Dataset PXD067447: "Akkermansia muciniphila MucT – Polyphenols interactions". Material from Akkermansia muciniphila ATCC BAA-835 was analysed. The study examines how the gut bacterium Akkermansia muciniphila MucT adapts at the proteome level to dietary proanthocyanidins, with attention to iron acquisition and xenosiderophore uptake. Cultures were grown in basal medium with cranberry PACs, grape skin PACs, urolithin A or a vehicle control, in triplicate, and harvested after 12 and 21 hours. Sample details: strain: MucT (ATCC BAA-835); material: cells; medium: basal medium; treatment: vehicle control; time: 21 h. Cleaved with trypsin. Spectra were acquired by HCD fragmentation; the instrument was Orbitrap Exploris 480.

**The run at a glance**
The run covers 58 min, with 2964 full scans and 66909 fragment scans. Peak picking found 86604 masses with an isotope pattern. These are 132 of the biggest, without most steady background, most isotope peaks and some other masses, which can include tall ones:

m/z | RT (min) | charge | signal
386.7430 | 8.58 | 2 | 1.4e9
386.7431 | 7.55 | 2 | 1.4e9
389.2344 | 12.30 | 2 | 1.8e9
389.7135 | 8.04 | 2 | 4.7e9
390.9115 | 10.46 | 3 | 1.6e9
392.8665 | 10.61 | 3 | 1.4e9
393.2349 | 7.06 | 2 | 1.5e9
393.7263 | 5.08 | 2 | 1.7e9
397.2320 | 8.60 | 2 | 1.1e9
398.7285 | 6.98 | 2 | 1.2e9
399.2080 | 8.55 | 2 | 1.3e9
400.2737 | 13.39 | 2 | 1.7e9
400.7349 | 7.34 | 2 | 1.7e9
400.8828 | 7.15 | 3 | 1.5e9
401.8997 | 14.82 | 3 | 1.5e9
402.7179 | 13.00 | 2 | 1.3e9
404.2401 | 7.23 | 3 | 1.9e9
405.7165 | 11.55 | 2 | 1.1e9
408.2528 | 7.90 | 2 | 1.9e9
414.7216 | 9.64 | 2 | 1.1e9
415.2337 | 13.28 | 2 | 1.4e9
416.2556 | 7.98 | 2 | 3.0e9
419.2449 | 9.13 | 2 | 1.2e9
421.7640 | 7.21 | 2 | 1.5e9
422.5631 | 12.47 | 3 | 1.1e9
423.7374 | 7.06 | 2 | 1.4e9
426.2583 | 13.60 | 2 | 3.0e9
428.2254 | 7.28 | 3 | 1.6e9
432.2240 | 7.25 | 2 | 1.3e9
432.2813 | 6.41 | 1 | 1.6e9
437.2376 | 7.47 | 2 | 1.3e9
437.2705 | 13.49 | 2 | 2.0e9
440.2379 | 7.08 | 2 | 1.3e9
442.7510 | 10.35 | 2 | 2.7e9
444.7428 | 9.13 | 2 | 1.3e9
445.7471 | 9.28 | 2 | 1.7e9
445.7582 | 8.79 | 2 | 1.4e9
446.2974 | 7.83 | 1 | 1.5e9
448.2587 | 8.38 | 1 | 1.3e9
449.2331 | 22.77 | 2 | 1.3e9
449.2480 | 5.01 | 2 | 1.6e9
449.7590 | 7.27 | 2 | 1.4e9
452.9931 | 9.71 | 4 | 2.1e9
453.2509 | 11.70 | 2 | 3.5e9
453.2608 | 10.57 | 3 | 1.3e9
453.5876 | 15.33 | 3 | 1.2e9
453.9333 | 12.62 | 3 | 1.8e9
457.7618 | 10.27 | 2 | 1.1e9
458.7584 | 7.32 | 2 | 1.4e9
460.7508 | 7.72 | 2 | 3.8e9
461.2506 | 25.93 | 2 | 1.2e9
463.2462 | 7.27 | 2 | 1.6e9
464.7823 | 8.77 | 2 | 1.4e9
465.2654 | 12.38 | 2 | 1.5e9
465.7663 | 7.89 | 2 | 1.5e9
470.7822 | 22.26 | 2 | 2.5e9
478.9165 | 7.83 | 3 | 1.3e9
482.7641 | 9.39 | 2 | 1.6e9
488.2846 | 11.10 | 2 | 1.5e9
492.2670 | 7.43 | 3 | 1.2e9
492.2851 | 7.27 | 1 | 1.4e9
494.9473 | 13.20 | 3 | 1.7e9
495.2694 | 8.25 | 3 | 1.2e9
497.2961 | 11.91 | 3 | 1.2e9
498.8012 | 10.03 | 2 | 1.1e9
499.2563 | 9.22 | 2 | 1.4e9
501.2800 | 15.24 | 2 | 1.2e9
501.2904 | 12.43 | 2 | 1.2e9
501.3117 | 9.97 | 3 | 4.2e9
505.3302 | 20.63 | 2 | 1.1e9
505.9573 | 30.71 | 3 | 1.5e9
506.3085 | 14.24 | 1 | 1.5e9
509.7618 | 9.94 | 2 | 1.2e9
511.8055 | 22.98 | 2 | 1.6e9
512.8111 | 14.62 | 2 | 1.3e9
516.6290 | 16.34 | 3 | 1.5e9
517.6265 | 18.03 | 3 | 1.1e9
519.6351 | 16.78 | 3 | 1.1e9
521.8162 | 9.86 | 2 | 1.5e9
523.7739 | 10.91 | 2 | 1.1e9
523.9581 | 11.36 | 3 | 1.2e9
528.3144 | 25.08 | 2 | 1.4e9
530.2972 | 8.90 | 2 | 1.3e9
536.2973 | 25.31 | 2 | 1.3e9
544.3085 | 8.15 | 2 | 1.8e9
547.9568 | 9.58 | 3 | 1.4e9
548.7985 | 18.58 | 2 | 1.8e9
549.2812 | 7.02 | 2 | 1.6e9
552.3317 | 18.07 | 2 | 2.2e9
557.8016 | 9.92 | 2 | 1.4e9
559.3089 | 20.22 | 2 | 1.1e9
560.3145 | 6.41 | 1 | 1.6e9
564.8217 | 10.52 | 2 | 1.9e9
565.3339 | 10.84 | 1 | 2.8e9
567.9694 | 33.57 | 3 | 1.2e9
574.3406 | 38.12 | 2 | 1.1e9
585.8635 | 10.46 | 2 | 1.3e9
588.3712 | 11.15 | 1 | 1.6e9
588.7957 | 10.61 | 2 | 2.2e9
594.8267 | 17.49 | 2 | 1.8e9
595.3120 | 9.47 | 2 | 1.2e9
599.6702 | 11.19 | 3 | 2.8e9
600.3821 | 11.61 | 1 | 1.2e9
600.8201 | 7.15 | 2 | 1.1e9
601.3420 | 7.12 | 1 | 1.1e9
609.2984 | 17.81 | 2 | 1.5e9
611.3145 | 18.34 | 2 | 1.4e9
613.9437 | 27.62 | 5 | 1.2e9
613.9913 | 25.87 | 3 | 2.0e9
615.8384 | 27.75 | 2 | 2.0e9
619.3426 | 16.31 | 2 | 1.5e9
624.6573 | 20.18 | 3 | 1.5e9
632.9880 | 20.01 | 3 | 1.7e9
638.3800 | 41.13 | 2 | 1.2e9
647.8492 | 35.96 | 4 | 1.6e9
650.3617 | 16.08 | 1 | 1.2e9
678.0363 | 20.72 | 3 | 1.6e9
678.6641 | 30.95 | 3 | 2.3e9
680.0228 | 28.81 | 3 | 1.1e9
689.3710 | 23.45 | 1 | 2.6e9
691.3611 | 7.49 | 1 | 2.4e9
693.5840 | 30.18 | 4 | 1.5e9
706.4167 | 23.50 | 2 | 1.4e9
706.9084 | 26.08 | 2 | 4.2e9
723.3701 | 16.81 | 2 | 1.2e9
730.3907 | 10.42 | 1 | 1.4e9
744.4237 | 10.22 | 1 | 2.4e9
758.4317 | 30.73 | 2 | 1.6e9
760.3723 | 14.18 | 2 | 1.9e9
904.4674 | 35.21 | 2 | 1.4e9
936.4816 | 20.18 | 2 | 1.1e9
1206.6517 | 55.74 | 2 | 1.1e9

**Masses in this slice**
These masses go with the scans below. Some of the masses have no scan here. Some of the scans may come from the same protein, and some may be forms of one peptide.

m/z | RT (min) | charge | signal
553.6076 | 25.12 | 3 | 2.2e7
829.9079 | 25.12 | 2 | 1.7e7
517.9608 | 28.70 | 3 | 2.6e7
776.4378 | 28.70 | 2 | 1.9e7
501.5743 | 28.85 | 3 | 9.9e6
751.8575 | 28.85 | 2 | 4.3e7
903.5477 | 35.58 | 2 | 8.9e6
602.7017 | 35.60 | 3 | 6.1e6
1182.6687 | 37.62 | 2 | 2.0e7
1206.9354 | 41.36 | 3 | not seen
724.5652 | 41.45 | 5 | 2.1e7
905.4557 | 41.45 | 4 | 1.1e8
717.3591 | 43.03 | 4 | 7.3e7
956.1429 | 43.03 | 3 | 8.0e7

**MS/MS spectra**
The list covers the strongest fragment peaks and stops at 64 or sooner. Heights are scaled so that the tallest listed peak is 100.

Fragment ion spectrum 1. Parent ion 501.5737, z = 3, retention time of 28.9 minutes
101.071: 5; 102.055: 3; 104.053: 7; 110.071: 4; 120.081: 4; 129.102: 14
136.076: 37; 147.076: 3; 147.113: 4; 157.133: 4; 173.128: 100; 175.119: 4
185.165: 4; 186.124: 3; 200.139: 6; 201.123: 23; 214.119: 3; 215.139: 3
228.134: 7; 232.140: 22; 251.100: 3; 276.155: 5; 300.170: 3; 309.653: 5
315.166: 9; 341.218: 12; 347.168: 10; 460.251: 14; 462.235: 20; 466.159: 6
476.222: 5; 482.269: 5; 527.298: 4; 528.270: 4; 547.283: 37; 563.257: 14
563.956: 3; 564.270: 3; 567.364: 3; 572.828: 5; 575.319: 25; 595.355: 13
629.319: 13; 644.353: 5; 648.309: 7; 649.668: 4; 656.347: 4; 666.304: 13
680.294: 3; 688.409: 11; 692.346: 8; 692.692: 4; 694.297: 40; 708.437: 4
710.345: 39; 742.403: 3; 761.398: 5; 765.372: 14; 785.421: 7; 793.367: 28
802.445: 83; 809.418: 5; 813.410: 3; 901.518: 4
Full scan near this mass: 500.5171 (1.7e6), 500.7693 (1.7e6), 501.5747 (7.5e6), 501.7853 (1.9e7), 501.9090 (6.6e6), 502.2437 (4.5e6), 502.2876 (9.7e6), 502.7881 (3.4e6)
Putative peptide: GRFDSMVYSLDGR 0.99
Protein: NAD kinase (nadK, B2UQM1)
Peaks accounted for:
ion	m/z
imm. M	104.05
imm. F	120.08
imm. Y	136.08
y1	175.12
y2	232.14
y3	347.17
y4	460.25
b4	476.22
y5	547.28
b5	563.26
a6	666.30
b6	694.30
y6	710.35
a7	765.37
b7	793.37
y7	809.42
Apparently also in the isolation window: TVNILWEK/2 at m/z 501.78, with y1 147.11, b2 201.12, y2 276.16, b3 315.17, y3 462.24, y4 575.32, y6 802.45, y7 901.52

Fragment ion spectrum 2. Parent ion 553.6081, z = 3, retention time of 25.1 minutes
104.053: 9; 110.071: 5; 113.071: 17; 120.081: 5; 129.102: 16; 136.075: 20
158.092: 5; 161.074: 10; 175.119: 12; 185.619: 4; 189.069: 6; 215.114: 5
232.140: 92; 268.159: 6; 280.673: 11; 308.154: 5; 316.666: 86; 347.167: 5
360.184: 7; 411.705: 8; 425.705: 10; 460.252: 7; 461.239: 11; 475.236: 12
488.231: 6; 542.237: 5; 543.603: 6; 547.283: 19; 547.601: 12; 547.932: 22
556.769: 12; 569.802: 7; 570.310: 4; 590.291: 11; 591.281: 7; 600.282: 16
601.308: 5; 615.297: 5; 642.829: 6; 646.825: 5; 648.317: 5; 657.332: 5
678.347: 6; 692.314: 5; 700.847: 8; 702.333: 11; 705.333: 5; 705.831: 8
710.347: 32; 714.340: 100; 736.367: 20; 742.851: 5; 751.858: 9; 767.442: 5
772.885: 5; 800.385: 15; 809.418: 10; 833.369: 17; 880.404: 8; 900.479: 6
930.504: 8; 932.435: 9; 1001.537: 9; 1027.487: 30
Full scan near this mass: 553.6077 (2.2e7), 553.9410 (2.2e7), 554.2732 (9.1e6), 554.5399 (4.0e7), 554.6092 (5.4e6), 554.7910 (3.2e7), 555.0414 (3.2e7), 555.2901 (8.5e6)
Compared with scan 1, this peptide measures about 156.10 Da heavier. The peaks in common include that scan's y1, y2, y3, y4, y5, y6 and y7.
Putative peptide: RGRFDSMVYSLDGR 0.99
Protein: NAD kinase (nadK, B2UQM1)
Peaks accounted for:
ion	m/z
imm. M	104.05
imm. F	120.08
imm. Y	136.08
y1-NH3	158.09
y1	175.12
b3++	185.62
y2-NH3	215.11
y2	232.14
b5-NH3++	308.15
b5++	316.67
y3	347.17
b6++	360.18
b7++	425.71
y4	460.25
b8++	475.24
y5	547.28
precursor-H2O+++	547.60
precursor-NH3+++	547.93
b9++	556.77
b10-H2O++	591.28
b10++	600.28
b5-NH3	615.30
b11-NH3++	648.32
b6-NH3	702.33
b12-H2O++	705.33
b12-NH3++	705.83
y6	710.35
b12++	714.34
b13++	742.85
y13++	751.86
y7	809.42
b7-NH3	833.37
b8-NH3	932.44
y9	1027.49

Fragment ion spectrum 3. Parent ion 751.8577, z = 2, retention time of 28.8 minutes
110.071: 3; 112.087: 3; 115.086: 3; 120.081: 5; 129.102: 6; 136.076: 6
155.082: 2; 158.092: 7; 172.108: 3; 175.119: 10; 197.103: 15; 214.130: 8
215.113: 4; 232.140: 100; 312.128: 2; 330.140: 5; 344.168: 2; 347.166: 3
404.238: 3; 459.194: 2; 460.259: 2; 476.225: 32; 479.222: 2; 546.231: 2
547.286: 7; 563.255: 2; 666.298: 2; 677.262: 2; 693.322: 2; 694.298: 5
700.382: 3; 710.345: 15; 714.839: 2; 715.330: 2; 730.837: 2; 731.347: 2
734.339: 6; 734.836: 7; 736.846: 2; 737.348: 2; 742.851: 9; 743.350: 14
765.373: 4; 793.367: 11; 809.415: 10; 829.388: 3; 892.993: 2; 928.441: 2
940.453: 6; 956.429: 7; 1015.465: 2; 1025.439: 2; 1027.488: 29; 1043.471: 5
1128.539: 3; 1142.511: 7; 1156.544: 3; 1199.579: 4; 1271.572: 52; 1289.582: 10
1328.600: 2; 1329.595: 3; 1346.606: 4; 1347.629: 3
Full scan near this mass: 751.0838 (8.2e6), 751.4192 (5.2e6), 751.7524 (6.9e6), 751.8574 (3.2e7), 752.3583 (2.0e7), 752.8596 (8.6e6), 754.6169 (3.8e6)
Same neutral mass as scan 1, at another charge and at about the same time. Shared peaks include scan 1's b6, b7, y1, y2, y3, y5, y6 and y7.
Putative peptide: GRFDSMVYSLDGR 0.99
Protein: NAD kinase (nadK, B2UQM1)
Peaks accounted for:
ion	m/z
imm. R-NH3	112.09
imm. F	120.08
imm. Y	136.08
y1-NH3	158.09
y1	175.12
b2-NH3	197.10
b2	214.13
y2-NH3	215.11
y2	232.14
y3-NH3	330.14
b3-NH3	344.17
y3	347.17
b4-NH3	459.19
b4	476.23
b5-NH3	546.23
y5	547.29
b5	563.26
a6	666.30
y6-NH3	693.32
b6	694.30
y6	710.35
y12-NH3++	714.84
precursor-H2O++	742.85
precursor-H2O++ 13C	743.35
a7	765.37
b7	793.37
y7	809.42
y8	940.45
b8	956.43
y9	1027.49
y10	1142.51
b10	1156.54
b11	1271.57
y11	1289.58
b12	1328.60
b12 13C	1329.60

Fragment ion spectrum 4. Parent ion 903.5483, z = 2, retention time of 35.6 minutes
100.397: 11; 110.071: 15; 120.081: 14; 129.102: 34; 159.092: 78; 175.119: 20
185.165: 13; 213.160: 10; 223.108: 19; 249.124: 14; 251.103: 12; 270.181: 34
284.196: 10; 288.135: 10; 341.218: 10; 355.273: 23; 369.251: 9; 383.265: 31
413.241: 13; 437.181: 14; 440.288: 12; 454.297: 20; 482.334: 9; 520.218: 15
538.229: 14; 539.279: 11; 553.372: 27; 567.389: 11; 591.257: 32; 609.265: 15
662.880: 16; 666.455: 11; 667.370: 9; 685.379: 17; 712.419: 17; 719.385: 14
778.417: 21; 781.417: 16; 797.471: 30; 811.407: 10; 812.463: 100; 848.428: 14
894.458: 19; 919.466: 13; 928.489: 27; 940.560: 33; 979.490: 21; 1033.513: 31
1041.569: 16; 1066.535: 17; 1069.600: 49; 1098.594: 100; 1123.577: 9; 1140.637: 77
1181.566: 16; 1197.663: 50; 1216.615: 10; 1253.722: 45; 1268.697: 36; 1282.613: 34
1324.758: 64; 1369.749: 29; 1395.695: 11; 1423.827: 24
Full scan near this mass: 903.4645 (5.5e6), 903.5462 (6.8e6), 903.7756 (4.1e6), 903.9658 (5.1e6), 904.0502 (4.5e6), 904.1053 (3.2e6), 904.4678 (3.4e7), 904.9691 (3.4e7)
Putative peptide: VIGLVALAEKPGLGEALR 0.99
Protein: NAD kinase (nadK, B2UQM1)
Peaks accounted for:
ion	m/z
y1	175.12
a2	185.17
b2	213.16
b3	270.18
internal-GLVA	341.22
a4	355.27
b4	383.27
b5	482.33
b6	553.37
y13++	662.88
b7	666.46
y14++	712.42
y16++	797.47
y8	812.46
y9	940.56
y10	1069.60
y11	1140.64
y12	1253.72
y13	1324.76
y14	1423.83
Apparently also in the isolation window: IGIEITDSPYVVTNMR/2 at m/z 904.47, with b3 284.20, b4 413.24, y6 719.39, y9 1066.54, y10 1181.57, y11 1282.61, y12 1395.70

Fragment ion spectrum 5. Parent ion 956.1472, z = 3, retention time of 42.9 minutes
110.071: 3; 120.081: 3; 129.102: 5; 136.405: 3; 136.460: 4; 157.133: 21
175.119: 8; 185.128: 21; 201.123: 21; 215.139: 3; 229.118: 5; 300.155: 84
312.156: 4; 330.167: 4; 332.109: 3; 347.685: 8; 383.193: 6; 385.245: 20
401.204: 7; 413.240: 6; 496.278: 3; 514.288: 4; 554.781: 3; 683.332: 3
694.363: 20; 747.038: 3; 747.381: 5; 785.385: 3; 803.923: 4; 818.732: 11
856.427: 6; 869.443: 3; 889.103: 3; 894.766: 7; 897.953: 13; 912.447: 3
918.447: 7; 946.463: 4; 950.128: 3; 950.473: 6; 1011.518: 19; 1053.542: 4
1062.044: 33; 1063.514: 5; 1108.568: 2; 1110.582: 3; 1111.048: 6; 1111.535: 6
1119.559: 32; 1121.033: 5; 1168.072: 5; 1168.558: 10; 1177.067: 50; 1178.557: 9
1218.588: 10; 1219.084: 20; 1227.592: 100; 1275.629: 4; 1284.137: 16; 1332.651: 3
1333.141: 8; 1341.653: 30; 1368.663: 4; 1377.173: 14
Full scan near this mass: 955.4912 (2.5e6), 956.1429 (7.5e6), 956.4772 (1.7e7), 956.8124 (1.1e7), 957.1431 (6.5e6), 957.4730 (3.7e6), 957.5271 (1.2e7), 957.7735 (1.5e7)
Putative peptide: IADITDDTLNGMIKQEWLDSFRER 0.90
Protein: Pyruvate flavodoxin/ferredoxin oxidoreductase domain protein (Amuc_0799, B2UQ98)
Peaks accounted for:
ion	m/z
imm. F	120.08
a2	157.13
y1	175.12
b2	185.13
internal-DI-CO	201.12
internal-IT	215.14
internal-DI	229.12
b3	300.16
internal-DIT-H2O	312.16
internal-DIT	330.17
internal-TDD	332.11
y5++	347.69
a4	385.25
internal-ADIT	401.20
b4	413.24
b5-H2O	496.28
b5	514.29
y8++	554.78
y10++	683.33
y5	694.36
y11++	747.38
y12++	803.92
y21+++	856.43
y13++	869.44
y22+++	894.77
y14++	897.95
y23+++	918.45
y15-NH3++	946.46
precursor-H2O+++	950.13
precursor-NH3+++	950.47
y16++	1011.52
y17++	1062.04
y8	1108.57
y18-NH3++	1111.05
b11-H2O	1111.54
y18++	1119.56
y19-H2O++	1168.07
y19-NH3++	1168.56
y19++	1177.07
y20-H2O++	1218.59
y20-NH3++	1219.08
y20++	1227.59
y21-NH3++	1275.63
y21++	1284.14
y22-H2O++	1332.65
y22-NH3++	1333.14
y22++	1341.65
y23-NH3++	1368.66
y23++	1377.17

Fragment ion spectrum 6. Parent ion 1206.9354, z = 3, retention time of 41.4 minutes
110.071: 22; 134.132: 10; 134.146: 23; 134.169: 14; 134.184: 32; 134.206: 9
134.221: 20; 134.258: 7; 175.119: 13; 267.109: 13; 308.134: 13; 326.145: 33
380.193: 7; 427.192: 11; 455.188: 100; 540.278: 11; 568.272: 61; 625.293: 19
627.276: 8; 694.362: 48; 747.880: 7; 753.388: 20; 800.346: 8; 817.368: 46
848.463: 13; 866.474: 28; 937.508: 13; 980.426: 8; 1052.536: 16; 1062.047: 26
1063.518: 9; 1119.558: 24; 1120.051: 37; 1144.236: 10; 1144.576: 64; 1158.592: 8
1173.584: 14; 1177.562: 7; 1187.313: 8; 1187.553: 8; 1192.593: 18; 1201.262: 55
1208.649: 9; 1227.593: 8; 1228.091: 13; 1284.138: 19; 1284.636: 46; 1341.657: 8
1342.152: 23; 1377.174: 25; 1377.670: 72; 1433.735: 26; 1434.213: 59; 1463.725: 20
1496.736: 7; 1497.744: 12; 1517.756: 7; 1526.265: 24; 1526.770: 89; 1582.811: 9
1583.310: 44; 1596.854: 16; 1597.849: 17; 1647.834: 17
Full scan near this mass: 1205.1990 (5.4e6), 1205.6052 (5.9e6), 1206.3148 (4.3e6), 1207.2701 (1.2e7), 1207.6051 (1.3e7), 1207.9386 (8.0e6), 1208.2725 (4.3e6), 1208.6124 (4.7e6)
Compared with scan 5, this peptide measures about 752.36 Da heavier. The peaks in common include scan 5's y1, y5, y17++, y18++, y20++, y21++, y22++ and y23++. Shifted by that mass: scan 5's b2 to 937.51 (b9 here), b3 to 1052.54 (b10 here).
Putative peptide: TSHEIGKIADITDDTLNGMIKQEWLDSFRER 0.90
Protein: Pyruvate flavodoxin/ferredoxin oxidoreductase domain protein (Amuc_0799, B2UQ98)
Peaks accounted for:
ion	m/z
imm. H	110.07
y1	175.12
internal-HE	267.11
b3-H2O	308.13
b3	326.15
internal-HEI	380.19
a4	427.19
b4	455.19
a5	540.28
b5	568.27
b6	625.29
y5	694.36
b7	753.39
b8-H2O	848.46
b8	866.47
b9	937.51
b10	1052.54
y17++	1062.05
b20++	1063.52
y18++	1119.56
y18++ 13C	1120.05
y29+++	1144.24
precursor-NH3+++	1201.26
y20++	1227.59
y20++ 13C	1228.09
y21++	1284.14
y21++ 13C	1284.64
y22++	1341.66
y22++ 13C	1342.15
y23++	1377.17
y23++ 13C	1377.67
b14	1496.74
y25++	1497.74
y26-NH3++	1517.76
y26++	1526.27
y27++	1582.81

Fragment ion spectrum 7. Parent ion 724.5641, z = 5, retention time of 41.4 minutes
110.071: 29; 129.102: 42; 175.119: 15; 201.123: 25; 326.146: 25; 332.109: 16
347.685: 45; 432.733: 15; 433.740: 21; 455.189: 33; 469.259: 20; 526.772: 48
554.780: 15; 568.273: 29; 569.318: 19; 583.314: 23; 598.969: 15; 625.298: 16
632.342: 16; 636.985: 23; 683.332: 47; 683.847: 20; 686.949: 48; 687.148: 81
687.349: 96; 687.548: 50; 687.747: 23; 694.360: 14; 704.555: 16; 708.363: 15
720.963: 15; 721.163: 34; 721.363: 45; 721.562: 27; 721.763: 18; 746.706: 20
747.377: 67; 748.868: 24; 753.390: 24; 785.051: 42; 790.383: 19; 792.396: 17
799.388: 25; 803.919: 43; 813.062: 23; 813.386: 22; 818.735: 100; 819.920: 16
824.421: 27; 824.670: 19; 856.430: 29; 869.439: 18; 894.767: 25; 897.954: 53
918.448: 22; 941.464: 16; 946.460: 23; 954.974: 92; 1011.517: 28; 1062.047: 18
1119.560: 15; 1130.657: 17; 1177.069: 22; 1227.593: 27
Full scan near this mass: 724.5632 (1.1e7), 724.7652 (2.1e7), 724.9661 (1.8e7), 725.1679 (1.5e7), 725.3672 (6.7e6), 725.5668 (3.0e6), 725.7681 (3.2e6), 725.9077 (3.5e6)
Same neutral mass as scan 6, at another charge and at about the same time. The peaks in common include that scan's b5, b6, b7, y1, y5, y17++, y18++ and y20++.
Putative peptide: TSHEIGKIADITDDTLNGMIKQEWLDSFRER 0.99
Protein: Pyruvate flavodoxin/ferredoxin oxidoreductase domain protein (Amuc_0799, B2UQ98)
Peaks accounted for:
ion	m/z
imm. H	110.07
y1	175.12
b3	326.15
internal-TDD	332.11
y5++	347.69
b8++	433.74
b4	455.19
b9++	469.26
b10++	526.77
y8++	554.78
b5	568.27
b11++	583.31
y14+++	598.97
b6	625.30
y15+++	636.99
y10++	683.33
y29^5	686.95
y29^5 13C	687.15
y29^5 13C2	687.35
y29^5 13C3	687.55
y5	694.36
y17+++	708.36
precursor-H2O^5	720.96
precursor-NH3^5	721.16
precursor-NH3^5 13C	721.36
precursor-NH3^5 13C2	721.56
precursor-NH3^5 13C3	721.76
y18+++	746.71
y11++	747.38
b14++	748.87
b7	753.39
y19+++	785.05
b15-H2O++	790.38
b15++	799.39
y12++	803.92
y20+++	818.74
y21+++	856.43
y13++	869.44
y22+++	894.77
y14++	897.95
y23+++	918.45
b18++	941.46
y15-NH3++	946.46
y15++	954.97
y16++	1011.52
y17++	1062.05
y18++	1119.56
y19++	1177.07
y20++	1227.59

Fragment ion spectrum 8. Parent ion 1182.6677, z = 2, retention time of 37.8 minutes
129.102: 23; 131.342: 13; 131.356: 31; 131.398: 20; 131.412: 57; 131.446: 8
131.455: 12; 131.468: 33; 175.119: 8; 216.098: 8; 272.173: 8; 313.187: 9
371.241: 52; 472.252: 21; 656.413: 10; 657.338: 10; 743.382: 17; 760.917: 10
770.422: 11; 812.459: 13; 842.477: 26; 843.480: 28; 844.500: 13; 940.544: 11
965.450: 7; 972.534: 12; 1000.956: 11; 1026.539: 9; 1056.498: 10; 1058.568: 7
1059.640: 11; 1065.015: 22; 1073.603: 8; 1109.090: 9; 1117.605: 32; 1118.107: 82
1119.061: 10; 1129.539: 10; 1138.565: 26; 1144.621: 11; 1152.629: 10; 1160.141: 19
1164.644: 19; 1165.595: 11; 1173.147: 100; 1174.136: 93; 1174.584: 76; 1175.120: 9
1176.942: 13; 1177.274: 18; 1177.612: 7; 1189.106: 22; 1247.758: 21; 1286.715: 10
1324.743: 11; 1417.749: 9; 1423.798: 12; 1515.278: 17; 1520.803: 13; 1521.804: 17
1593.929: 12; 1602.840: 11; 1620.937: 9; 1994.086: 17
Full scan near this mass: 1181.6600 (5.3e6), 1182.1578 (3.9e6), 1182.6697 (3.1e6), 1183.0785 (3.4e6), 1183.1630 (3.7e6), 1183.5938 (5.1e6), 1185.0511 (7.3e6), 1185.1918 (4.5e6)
Putative peptide: MNPSKVIGLVALAEKPGLGEALR isolated at M+1 0.80
Protein: NAD kinase (nadK, B2UQM1), if the peptide is right
Peaks accounted for:
ion	m/z
y1	175.12
b6	657.34
b7	770.42
y8	812.46
y21++	1059.64
y13	1324.74
b14	1423.80
y16	1593.93

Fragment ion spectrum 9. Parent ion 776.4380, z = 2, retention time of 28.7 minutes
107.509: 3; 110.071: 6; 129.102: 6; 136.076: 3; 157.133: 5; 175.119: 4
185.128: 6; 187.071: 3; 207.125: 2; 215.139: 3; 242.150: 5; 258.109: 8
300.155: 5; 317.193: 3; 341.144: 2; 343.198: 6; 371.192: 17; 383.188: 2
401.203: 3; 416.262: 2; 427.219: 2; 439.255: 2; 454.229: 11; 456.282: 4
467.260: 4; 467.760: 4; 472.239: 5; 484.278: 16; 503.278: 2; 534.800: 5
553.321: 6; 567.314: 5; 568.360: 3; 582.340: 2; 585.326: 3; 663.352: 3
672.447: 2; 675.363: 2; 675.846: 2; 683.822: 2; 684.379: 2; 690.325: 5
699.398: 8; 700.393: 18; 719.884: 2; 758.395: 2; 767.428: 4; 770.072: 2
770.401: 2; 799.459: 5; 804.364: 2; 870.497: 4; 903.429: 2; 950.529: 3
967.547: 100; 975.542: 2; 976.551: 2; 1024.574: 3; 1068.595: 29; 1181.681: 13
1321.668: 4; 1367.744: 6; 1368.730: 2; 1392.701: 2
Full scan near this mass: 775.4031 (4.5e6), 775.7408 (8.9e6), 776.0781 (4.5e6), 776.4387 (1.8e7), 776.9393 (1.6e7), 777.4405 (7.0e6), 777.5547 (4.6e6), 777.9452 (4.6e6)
Putative peptide: IAGELTPAVFHVAAR 0.99
Protein: Pyruvate flavodoxin/ferredoxin oxidoreductase domain protein (Amuc_0799, B2UQ98)
Peaks accounted for:
ion	m/z
imm. H	110.07
a2	157.13
y1	175.12
b2	185.13
internal-GE	187.07
internal-LT	215.14
b3	242.15
internal-AGE	258.11
internal-GEL	300.16
y3	317.19
a4	343.20
b4	371.19
internal-GELT	401.20
y4	416.26
a5	456.28
b5	484.28
y10++	534.80
y5	553.32
b6-H2O	567.31
y11-H2O++	582.34
b6	585.33
y13++	684.38
y6	700.39
precursor-H2O++	767.43
y7	799.46
y8	870.50
y9-NH3	950.53
y9	967.55
y10	1068.60
y11	1181.68
y13	1367.74

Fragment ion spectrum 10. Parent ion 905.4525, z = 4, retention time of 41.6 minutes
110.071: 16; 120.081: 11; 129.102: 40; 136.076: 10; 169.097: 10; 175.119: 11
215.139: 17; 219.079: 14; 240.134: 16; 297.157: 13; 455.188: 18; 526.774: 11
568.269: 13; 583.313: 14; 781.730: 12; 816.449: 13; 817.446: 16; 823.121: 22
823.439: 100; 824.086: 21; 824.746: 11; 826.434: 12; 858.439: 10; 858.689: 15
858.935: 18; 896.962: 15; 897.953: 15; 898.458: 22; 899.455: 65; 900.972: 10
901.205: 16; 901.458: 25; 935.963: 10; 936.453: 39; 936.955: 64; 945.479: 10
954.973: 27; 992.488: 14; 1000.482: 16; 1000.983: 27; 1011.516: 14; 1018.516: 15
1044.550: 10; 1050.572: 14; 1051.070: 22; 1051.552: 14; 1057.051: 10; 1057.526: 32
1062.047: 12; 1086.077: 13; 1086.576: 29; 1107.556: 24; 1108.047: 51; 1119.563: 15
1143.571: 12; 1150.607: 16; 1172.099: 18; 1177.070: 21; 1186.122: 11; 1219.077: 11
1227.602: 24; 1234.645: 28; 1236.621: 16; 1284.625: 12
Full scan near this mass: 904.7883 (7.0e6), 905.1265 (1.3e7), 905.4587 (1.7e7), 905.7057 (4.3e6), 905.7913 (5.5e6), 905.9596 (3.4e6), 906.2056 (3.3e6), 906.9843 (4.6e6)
Same neutral mass as scan 7, at another charge and at about the same time. Recurring here: scan 7's y1, y14++, y15++, y16++, y17++, y18++, y19++ and y20++.
Putative peptide: TSHEIGKIADITDDTLNGMIKQEWLDSFRER 0.90
Protein: Pyruvate flavodoxin/ferredoxin oxidoreductase domain protein (Amuc_0799, B2UQ98)
Peaks accounted for:
ion	m/z
imm. H	110.07
imm. F	120.08
y1	175.12
b4	455.19
b10++	526.77
b5	568.27
b11++	583.31
y29++++	858.44
y29++++ 13C	858.69
y29++++ 13C2	858.94
y14++	897.95
y14++ 13C	898.46
precursor-NH3++++	901.21
precursor-NH3++++ 13C	901.46
y15++	954.97
y16++	1011.52
y17++	1062.05
y18++	1119.56
y19++	1177.07
y20-NH3++	1219.08
y20++	1227.60

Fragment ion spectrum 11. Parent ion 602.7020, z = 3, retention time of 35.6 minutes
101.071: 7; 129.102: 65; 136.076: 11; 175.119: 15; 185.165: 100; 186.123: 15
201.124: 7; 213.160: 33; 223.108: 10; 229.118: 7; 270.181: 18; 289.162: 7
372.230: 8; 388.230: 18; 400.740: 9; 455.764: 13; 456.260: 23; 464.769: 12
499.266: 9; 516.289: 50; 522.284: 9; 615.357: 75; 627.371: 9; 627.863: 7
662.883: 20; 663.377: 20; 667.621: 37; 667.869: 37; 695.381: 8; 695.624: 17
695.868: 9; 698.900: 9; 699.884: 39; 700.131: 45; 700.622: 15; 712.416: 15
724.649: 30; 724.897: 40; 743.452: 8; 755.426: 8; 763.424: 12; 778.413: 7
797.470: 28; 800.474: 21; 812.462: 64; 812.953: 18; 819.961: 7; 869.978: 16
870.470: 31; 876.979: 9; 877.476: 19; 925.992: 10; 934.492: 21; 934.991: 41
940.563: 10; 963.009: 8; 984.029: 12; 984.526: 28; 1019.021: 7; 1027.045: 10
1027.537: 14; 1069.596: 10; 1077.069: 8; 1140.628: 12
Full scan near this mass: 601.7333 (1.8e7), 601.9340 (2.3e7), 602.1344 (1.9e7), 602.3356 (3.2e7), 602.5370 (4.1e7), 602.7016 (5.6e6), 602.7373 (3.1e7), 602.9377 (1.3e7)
Same neutral mass as scan 4, at another charge and at about the same time. Shared peaks include scan 4's y1, y8, y9, y10, y11, y13++, y14++ and y16++.
Putative peptide: VIGLVALAEKPGLGEALR 0.99
Protein: NAD kinase (nadK, B2UQM1)
Peaks accounted for:
ion	m/z
y1	175.12
a2	185.17
b2	213.16
b3	270.18
y13++	662.88
y14++	712.42
y16++	797.47
y8	812.46
y9	940.56
y10	1069.60
y11	1140.63

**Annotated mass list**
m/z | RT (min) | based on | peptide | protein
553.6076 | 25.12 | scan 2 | RGRFDSMVYSLDGR | nadK
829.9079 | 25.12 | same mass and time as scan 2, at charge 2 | RGRFDSMVYSLDGR | nadK
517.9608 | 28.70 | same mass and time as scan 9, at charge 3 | IAGELTPAVFHVAAR | Pyruvate flavodoxin/ferredoxin oxidoreductase domain protein (B2UQ98)
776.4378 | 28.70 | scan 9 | IAGELTPAVFHVAAR | Pyruvate flavodoxin/ferredoxin oxidoreductase domain protein (B2UQ98)
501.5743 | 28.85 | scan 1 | GRFDSMVYSLDGR | nadK
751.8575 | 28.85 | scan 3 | GRFDSMVYSLDGR | nadK
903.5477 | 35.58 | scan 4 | VIGLVALAEKPGLGEALR | nadK
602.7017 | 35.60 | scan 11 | VIGLVALAEKPGLGEALR | nadK
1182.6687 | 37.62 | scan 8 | MNPSKVIGLVALAEKPGLGEALR isolated at M+1 (uncertain) | nadK, if the peptide is right
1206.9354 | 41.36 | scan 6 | TSHEIGKIADITDDTLNGMIKQEWLDSFRER | Pyruvate flavodoxin/ferredoxin oxidoreductase domain protein (B2UQ98)
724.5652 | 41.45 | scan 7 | TSHEIGKIADITDDTLNGMIKQEWLDSFRER | Pyruvate flavodoxin/ferredoxin oxidoreductase domain protein (B2UQ98)
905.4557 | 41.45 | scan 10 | TSHEIGKIADITDDTLNGMIKQEWLDSFRER | Pyruvate flavodoxin/ferredoxin oxidoreductase domain protein (B2UQ98)
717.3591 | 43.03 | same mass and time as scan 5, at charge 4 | IADITDDTLNGMIKQEWLDSFRER | Pyruvate flavodoxin/ferredoxin oxidoreductase domain protein (B2UQ98)
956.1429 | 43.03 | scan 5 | IADITDDTLNGMIKQEWLDSFRER | Pyruvate flavodoxin/ferredoxin oxidoreductase domain protein (B2UQ98)

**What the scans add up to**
- Scans 1, 2, 3, 4 and 11: 3 peptides of NAD kinase (nadK, B2UQM1). These scans cover residues 10-27 and 231-244 of its 294 residues. Scan 8 may belong here too.
- Scans 5, 6, 7, 9 and 10: 3 peptides of Pyruvate flavodoxin/ferredoxin oxidoreductase domain protein (Amuc_0799, B2UQ98). These scans cover residues 104-118 and 180-210 of its 1192 residues.